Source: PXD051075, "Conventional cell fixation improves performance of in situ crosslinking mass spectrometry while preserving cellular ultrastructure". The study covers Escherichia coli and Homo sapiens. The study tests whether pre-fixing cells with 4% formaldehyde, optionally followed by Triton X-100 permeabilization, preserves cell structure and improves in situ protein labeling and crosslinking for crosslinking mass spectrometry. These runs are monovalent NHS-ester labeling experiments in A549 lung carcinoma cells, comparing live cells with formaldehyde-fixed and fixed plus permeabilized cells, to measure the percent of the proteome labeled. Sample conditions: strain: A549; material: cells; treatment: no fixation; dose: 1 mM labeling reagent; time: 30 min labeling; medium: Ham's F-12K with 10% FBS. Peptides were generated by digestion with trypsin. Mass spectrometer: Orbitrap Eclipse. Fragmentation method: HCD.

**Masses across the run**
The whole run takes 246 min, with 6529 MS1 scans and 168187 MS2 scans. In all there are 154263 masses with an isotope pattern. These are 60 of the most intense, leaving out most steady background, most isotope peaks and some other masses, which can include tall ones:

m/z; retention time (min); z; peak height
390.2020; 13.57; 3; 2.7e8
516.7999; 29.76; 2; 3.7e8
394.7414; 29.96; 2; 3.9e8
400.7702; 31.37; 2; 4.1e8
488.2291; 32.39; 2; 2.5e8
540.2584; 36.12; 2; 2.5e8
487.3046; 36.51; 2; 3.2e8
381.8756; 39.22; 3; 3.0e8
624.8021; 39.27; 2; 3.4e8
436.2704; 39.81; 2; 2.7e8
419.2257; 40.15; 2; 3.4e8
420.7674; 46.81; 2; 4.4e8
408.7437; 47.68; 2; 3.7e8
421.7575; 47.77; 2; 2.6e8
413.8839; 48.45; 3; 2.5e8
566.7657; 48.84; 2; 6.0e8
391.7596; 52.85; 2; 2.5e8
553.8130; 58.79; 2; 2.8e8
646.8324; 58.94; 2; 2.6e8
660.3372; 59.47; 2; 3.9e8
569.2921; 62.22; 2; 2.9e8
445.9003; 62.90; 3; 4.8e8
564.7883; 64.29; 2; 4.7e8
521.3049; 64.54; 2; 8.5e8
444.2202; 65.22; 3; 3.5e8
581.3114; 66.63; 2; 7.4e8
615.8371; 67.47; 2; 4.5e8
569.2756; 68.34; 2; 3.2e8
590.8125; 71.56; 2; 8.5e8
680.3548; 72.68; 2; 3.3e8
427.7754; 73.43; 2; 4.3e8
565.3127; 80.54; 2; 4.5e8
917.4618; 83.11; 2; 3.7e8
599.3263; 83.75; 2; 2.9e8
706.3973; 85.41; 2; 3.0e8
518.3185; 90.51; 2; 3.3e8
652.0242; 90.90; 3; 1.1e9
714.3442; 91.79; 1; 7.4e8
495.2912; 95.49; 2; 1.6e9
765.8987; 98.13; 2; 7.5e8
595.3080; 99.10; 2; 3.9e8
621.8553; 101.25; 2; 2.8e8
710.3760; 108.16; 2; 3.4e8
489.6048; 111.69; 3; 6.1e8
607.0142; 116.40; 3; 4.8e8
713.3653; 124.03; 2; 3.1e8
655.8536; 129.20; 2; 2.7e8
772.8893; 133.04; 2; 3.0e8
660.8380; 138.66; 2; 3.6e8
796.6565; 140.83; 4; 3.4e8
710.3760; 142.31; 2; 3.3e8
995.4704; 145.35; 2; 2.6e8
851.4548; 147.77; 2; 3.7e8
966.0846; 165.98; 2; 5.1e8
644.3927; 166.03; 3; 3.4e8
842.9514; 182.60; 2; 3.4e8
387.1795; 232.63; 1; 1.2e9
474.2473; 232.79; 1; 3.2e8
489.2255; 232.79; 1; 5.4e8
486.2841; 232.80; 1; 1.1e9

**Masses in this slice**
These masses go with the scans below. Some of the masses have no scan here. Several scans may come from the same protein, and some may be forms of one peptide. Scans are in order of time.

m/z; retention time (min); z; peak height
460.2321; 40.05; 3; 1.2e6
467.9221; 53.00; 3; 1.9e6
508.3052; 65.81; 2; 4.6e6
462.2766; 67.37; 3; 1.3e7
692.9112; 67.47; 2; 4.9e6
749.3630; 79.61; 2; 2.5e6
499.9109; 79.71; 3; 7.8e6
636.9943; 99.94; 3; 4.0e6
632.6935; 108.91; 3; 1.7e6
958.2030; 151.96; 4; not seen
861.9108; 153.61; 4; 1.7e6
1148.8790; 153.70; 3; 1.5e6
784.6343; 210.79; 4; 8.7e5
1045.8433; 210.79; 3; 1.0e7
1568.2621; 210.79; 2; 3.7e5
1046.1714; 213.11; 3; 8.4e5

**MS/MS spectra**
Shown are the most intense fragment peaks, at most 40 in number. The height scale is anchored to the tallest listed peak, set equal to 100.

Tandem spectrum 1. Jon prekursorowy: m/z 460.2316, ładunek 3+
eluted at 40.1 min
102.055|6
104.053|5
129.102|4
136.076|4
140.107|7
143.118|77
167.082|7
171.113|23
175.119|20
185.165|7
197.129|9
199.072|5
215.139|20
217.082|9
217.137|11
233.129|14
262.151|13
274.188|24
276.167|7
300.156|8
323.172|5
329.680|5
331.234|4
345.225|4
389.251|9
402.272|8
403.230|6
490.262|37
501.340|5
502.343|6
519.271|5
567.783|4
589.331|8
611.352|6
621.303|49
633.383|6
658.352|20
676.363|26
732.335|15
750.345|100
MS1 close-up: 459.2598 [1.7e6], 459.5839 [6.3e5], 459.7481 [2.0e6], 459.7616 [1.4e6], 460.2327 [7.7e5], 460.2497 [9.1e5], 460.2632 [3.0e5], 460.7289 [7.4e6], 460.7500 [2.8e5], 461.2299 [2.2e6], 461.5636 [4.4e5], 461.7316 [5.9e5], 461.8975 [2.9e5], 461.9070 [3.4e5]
Ranked matches:
1. MLVIEQC[+57.0215]KN[+0.9840]SR: 30%
From: T-complex protein 1 subunit epsilon (CCT5, P48643), if the peptide is right
Fragment assignments: 175.119 y_1 | 262.151 y_2 | 217.137 a_2 | 102.055 imm E | 104.053 imm M | 567.783 y_9 2+

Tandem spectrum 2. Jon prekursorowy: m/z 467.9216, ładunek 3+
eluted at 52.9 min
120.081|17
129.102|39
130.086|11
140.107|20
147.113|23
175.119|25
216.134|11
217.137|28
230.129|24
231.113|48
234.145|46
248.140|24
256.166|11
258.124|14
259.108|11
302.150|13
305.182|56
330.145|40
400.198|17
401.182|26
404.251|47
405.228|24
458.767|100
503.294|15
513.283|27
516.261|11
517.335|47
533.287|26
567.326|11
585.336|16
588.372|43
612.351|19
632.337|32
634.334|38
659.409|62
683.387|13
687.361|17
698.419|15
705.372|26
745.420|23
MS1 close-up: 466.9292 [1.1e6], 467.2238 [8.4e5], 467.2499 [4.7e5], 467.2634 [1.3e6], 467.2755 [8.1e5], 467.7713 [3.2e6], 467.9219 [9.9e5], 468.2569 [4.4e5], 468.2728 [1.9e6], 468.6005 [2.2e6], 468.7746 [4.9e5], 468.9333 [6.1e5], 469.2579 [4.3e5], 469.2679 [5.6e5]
Ranked matches:
1. GGNK[+56.0262]MIIEEAKR: 35%
From: T-complex protein 1 subunit epsilon (CCT5, P48643), if the peptide is right
Fragment assignments: 632.337 y_5 | 175.119 y_1 | 745.420 y_6 | 503.294 y_4

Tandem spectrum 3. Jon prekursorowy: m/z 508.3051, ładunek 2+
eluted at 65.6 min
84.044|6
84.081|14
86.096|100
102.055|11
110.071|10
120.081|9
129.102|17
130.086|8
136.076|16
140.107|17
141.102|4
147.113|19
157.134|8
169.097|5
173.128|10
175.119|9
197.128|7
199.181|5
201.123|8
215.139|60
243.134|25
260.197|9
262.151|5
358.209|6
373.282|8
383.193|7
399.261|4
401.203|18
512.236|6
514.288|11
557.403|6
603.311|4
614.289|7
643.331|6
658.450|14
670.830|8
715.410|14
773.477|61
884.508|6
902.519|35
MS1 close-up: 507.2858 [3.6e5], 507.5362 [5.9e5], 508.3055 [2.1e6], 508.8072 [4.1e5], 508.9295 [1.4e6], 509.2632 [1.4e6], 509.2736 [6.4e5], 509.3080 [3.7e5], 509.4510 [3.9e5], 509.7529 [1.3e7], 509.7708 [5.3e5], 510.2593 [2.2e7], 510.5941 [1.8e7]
Ranked matches:
1. LEDTK[+56.0262]LIK: 90%
From: T-complex protein 1 subunit epsilon (CCT5, P48643)
Fragment assignments: 86.096 imm L/I | 773.477 y_6 | 215.139 a_2 | 902.519 y_7 | 243.134 b_2 | 147.113 y_1 | 401.203 int. DTK[+56.0262] | 129.102 y_1-H2O | 84.081 imm K-NH3 | 658.450 y_5 | 102.055 imm E | 514.288 int. DTK[+56.0262]L | 260.197 y_2 | 130.086 y_1-NH3 | 373.282 y_3 | 383.193 int. DTK[+56.0262]-H2O | 643.331 b_5 | 884.508 y_7-H2O | 557.403 y_4 | 84.044 imm E-H2O | 399.261 int. TK[+56.0262]L

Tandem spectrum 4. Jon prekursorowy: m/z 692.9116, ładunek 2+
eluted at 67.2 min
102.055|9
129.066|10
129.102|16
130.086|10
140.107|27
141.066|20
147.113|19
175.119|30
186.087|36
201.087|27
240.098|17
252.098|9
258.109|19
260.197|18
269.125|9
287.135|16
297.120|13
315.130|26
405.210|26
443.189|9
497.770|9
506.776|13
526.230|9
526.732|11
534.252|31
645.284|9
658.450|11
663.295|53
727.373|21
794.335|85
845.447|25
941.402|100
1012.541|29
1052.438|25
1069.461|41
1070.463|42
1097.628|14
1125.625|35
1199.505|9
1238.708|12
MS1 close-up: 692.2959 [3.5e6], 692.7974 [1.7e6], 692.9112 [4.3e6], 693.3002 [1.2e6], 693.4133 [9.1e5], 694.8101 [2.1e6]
Ranked matches:
1. VGGRLEDTK[+56.0262]LIK: 40%
From: T-complex protein 1 subunit epsilon (CCT5, P48643), if the peptide is right
Fragment assignments: 1125.625 b_10 | 1012.541 b_9 | 727.373 b_7 | 147.113 y_1 | 260.197 y_2 | 129.102 a_2 | 1097.628 a_10 | 506.776 b_9 2+ | 1238.708 b_11 | 658.450 y_5 | 130.086 y_1-NH3 | 497.770 b_9-H2O 2+ | 102.055 imm E

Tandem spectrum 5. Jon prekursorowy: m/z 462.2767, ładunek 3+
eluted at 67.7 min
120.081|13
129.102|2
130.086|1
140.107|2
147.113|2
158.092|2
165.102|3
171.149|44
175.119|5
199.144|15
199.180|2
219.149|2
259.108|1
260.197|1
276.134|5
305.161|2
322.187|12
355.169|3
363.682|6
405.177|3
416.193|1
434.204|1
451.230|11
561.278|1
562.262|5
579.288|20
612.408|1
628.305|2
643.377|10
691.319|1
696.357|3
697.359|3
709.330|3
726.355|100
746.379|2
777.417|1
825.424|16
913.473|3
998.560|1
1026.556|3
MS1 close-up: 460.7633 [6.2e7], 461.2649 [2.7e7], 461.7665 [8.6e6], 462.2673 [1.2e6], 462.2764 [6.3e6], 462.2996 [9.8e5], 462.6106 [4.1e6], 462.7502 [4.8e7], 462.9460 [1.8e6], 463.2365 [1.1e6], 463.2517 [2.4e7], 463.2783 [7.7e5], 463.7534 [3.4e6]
Ranked matches:
1. VGGRLEDTK[+56.0262]LIK: 40%
From: T-complex protein 1 subunit epsilon (CCT5, P48643), if the peptide is right
Fragment assignments: 643.377 y_11 2+ | 147.113 y_1 | 129.102 a_2 | 260.197 y_2 | 998.560 y_8-NH3 | 130.086 y_1-NH3

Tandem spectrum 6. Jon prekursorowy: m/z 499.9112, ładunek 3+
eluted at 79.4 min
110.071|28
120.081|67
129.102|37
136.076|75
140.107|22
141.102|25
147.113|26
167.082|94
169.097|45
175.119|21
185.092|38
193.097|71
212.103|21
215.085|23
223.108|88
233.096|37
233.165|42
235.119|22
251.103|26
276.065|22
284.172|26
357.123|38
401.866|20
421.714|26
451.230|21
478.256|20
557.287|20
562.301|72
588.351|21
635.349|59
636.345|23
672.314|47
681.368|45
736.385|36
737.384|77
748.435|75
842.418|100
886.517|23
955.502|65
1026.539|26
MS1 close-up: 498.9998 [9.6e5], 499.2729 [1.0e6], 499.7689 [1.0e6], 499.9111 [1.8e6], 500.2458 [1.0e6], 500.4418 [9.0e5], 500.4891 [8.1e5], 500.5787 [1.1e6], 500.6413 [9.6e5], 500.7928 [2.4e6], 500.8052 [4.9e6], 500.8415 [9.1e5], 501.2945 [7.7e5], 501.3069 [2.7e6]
Ranked matches:
1. EMNPALGIDC[+57.0215]LHK: 99%
From: T-complex protein 1 subunit epsilon (CCT5, P48643)
Fragment assignments: 842.418 y_7 | 562.301 y_10 2+ | 955.502 y_8 | 672.314 y_5 | 357.123 b_3-H2O | 129.102 y_1-H2O | 233.096 a_2 | 110.071 imm H | 147.113 y_1 | 1026.539 y_9 | 421.714 y_7 2+ | 284.172 y_2 | 557.287 y_4 | 478.256 y_8 2+

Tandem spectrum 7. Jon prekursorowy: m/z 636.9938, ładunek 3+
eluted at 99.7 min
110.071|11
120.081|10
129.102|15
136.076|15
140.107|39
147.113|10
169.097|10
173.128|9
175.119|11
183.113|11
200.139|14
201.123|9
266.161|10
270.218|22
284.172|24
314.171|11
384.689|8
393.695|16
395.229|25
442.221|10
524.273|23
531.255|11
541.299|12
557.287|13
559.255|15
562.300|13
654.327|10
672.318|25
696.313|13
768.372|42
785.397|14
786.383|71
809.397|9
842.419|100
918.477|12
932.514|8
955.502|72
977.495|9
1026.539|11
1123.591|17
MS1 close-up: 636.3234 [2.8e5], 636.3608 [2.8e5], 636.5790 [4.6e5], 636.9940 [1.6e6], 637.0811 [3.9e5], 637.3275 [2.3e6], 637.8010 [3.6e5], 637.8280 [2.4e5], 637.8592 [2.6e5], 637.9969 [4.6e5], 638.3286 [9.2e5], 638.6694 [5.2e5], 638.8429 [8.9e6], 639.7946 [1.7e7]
Ranked matches:
1. QVK[+56.0262]EMNPALGIDC[+57.0215]LHK: 40%
From: T-complex protein 1 subunit epsilon (CCT5, P48643), if the peptide is right
Fragment assignments: 842.419 y_7 | 955.502 y_8 | 786.383 b_6 | 768.372 b_6-H2O | 395.229 b_3-NH3 | 672.318 y_5 | 284.172 y_2 | 524.273 b_4-NH3 | 1123.591 y_10 | 393.695 b_6 2+ | 559.255 int. K[+56.0262]EMN | 129.102 y_1-H2O | 200.139 a_2 | 785.397 y_6 | 562.300 y_10 2+ | 557.287 y_4 | 541.299 b_4 | 314.171 int. K[+56.0262]E | 110.071 imm H | 1026.539 y_9 | 147.113 y_1 | 169.097 int. PA | 266.161 y_2-H2O | 654.327 b_5-H2O | 442.221 b_7 2+ | 384.689 b_6-H2O 2+

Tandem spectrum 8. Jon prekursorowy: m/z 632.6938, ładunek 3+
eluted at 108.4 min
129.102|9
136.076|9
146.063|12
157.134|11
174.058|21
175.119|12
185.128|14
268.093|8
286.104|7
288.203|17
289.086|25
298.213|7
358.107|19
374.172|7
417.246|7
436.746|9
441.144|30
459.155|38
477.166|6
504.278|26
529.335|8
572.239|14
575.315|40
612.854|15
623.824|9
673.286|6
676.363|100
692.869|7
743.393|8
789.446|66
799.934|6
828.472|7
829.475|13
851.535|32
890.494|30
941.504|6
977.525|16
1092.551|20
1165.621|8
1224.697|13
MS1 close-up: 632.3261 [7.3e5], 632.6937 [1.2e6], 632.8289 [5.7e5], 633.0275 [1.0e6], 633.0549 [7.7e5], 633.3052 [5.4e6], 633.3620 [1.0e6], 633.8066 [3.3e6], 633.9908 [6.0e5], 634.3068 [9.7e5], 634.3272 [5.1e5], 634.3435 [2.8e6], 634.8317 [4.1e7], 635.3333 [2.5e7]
Ranked matches:
1. IAILTC[+57.0215]PFEPPKPK[+56.0262]TK: 35%
From: T-complex protein 1 subunit epsilon (CCT5, P48643), if the peptide is right
Fragment assignments: 851.535 y_7 | 612.854 y_10 2+ | 185.128 b_2 | 1224.697 y_10 | 157.134 a_2 | 129.102 y_1-H2O | 743.393 y_12 2+ | 529.335 y_4 | 298.213 b_3 | 692.869 y_11 2+ | 799.934 y_13 2+

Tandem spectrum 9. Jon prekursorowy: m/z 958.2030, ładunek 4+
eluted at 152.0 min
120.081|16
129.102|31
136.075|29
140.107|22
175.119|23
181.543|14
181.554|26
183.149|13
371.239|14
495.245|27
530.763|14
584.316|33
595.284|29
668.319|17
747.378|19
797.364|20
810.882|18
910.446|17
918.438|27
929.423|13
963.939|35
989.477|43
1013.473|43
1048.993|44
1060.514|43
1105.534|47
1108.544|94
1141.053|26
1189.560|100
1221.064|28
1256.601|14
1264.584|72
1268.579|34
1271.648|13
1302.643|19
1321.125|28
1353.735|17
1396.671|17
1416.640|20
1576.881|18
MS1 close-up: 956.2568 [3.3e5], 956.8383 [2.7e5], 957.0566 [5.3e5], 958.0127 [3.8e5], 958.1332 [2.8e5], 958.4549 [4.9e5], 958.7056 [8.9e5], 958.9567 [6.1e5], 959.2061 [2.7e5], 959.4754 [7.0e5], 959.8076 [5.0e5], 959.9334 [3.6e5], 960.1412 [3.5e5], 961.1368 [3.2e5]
Ranked matches:
1. DNRVVYGGGAAEISC[+57.0215]ALAVSQEADKC[+57.0215]PTLEQYAMR: 99%
From: T-complex protein 1 subunit epsilon (CCT5, P48643)
Fragment assignments: 1189.560 b_12 | 1108.544 y_9 | 1264.584 y_22 2+ | 1105.534 y_19 2+ | 1048.993 y_18 2+ | 1060.514 b_11 | 989.477 b_10 | 1013.473 y_17 2+ | 963.939 y_16 2+ | 1268.579 y_10 | 584.316 b_5 | 595.284 b_12 2+ | 136.075 imm Y | 1221.064 y_21 2+ | 1321.125 y_23 2+ | 918.438 b_9 | 495.245 b_10 2+ | 1141.053 y_20 2+ | 175.119 y_1 | 797.364 y_6 | 1302.643 b_13 | 747.378 b_6 | 810.882 b_16 2+ | 910.446 y_7 | 668.319 y_5 | 1396.671 y_11 | 530.763 b_11 2+

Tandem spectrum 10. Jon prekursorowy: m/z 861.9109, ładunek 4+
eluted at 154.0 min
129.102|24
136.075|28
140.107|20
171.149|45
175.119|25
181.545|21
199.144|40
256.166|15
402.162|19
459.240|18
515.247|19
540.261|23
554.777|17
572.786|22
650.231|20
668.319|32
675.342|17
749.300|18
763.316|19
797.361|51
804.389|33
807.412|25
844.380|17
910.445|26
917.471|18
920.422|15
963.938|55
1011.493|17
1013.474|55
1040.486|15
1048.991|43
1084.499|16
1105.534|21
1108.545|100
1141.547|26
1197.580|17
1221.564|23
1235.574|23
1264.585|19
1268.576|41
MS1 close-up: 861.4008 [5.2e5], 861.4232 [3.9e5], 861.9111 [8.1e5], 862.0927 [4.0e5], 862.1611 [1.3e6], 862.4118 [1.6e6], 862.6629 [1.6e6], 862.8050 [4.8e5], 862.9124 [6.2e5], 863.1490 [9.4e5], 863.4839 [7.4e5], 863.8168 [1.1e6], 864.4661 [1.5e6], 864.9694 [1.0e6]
Against scan 9, this peptide measures about 385.17 Da lighter. Shared peaks include that scan's y_7, y_9, y_10, y_16 2+, y_17 2+, y_18 2+, y_19 2+ and y_22 2+. Shifted by that mass: that scan's b_5 to 199.144 (b_2 here), b_11 to 675.342 (b_8 here), b_12 to 804.389 (b_9 here), b_13 to 917.471 (b_10 here), y_11 to 1011.493 (y_8 here).
Ranked matches:
1. VVYGGGAAEISC[+57.0215]ALAVSQEADKC[+57.0215]PTLEQYAMR: 99%
From: T-complex protein 1 subunit epsilon (CCT5, P48643)
Fragment assignments: 1108.545 y_9 | 963.938 y_16 2+ | 1013.474 y_17 2+ | 797.361 y_6 | 171.149 a_2 | 1048.991 y_18 2+ | 1268.576 y_10 | 199.144 b_2 | 804.389 b_9 | 668.319 y_5 | 136.075 imm Y | 910.445 y_7 | 175.119 y_1 | 540.261 y_4 | 1235.574 b_13 | 1105.534 y_19 2+ | 1264.585 y_22 2+ | 917.471 b_10 | 1011.493 y_8 | 675.342 b_8 | 554.777 y_9 2+ | 256.166 int. ALA | 920.422 y_15 2+ | 1040.486 y_18-NH3 2+

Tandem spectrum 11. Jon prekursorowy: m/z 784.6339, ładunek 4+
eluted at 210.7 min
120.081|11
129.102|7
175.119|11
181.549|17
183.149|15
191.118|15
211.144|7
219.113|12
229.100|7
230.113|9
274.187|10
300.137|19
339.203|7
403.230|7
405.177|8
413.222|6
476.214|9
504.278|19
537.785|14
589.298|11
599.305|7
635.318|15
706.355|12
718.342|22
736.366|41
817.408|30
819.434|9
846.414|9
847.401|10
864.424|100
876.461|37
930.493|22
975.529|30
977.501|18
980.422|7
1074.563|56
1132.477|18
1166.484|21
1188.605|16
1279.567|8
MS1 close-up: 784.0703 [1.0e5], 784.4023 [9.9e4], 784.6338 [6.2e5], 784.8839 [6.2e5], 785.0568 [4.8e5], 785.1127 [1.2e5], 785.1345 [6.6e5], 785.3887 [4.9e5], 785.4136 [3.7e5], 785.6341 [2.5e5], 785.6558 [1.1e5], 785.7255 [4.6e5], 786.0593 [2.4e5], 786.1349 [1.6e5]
Ranked matches:
1. AFADALEVIPMALSENSGMNPIQTMTEVR: 99%
From: T-complex protein 1 subunit epsilon (CCT5, P48643)
Fragment assignments: 864.424 y_7 | 1074.563 y_9 | 736.366 y_6 | 817.408 b_8 | 718.342 b_7 | 930.493 b_9 | 300.137 int. PMA | 504.278 y_4 | 977.501 y_8 | 1188.605 y_10 | 191.118 a_2 | 183.149 int. IP-CO | 635.318 y_5 | 537.785 y_9 2+ | 219.113 b_2 | 120.081 imm F | 589.298 b_6 | 175.119 y_1 | 274.187 y_2 | 847.401 y_7-NH3 | 846.414 y_7-H2O | 476.214 b_5 | 230.113 int. QT | 405.177 b_4 | 403.230 y_3 | 229.100 int. PM | 211.144 int. IP | 339.203 int. PIQ | 413.222 int. IPMA

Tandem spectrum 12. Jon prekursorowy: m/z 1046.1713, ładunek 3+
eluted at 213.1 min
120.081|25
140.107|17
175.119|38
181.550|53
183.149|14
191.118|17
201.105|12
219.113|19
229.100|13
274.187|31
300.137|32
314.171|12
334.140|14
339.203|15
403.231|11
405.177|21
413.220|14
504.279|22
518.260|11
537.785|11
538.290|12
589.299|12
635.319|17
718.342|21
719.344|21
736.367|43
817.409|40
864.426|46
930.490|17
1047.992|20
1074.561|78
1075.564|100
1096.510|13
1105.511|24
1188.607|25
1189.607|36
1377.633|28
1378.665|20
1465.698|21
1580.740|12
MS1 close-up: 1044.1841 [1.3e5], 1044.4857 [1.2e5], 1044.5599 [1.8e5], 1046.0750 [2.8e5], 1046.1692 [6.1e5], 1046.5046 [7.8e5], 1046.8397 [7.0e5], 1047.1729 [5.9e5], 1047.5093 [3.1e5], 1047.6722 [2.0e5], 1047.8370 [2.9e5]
Relative to scan 11, this peptide measures about 0.99 Da heavier. The peaks in common include that scan's y_2, y_3, y_4, y_5, y_6, y_7, y_9 and y_9 2+.
Ranked matches:
1. AFADALEVIPMALSENSGMN[+0.9840]PIQTMTEVR: 75%
2. AFADALEVIPMALSEN[+0.9840]SGMNPIQTMTEVR: 15%
The site of the modification is ambiguous.
From: T-complex protein 1 subunit epsilon (CCT5, P48643)
Fragment assignments for the first candidate: 1075.564 y_9 M+1 | 1074.561 y_9 | 864.426 y_7 | 736.367 y_6 | 817.409 b_8 | 175.119 y_1 | 300.137 int. PMA | 274.187 y_2 | 120.081 imm F | 504.279 y_4 | 719.344 y_6-NH3 | 405.177 b_4 | 718.342 b_7 | 219.113 b_2 | 635.319 y_5 | 191.118 a_2 | 930.490 b_9 | 339.203 int. PIQ | 334.140 int. FAD | 413.220 int. IPMA | 229.100 int. PM | 201.105 b_2-H2O | 538.290 y_9 2+ M+1 | 314.171 int. ALE | 589.299 b_6 | 537.785 y_9 2+ | 403.231 y_3

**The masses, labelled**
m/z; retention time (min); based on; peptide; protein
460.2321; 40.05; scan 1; MLVIEQC[+57.0215]KN[+0.9840]SR (only a guess); CCT5, if the peptide is right
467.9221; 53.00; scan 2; GGNK[+56.0262]MIIEEAKR (only a guess); CCT5, if the peptide is right
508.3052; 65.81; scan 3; LEDTK[+56.0262]LIK; CCT5
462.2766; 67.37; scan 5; VGGRLEDTK[+56.0262]LIK (only a guess); CCT5, if the peptide is right
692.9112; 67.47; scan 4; VGGRLEDTK[+56.0262]LIK (only a guess); CCT5, if the peptide is right
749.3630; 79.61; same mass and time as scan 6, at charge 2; EMNPALGIDC[+57.0215]LHK; CCT5
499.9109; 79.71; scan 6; EMNPALGIDC[+57.0215]LHK; CCT5
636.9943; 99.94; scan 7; QVK[+56.0262]EMNPALGIDC[+57.0215]LHK (only a guess); CCT5, if the peptide is right
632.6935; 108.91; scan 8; IAILTC[+57.0215]PFEPPKPK[+56.0262]TK (only a guess); CCT5, if the peptide is right
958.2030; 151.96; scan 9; DNRVVYGGGAAEISC[+57.0215]ALAVSQEADKC[+57.0215]PTLEQYAMR; CCT5
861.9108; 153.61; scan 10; VVYGGGAAEISC[+57.0215]ALAVSQEADKC[+57.0215]PTLEQYAMR; CCT5
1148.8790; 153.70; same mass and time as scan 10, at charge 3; VVYGGGAAEISC[+57.0215]ALAVSQEADKC[+57.0215]PTLEQYAMR; CCT5
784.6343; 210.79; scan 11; AFADALEVIPMALSENSGMNPIQTMTEVR; CCT5
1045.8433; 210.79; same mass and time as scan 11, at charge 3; AFADALEVIPMALSENSGMNPIQTMTEVR; CCT5
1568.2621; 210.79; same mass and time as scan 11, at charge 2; AFADALEVIPMALSENSGMNPIQTMTEVR; CCT5
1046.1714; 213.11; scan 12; AFADALEVIPMALSENSGMN[+0.9840]PIQTMTEVR (site uncertain); CCT5

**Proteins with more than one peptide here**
- Scans 3, 6, 9, 10, 11 and 12: 5 peptides of T-complex protein 1 subunit epsilon (CCT5, P48643). These scans cover residues 219-226, 415-478 and 484-496 of its 541 residues. Scans 1, 2, 4, 5, 7 and 8 may belong here too.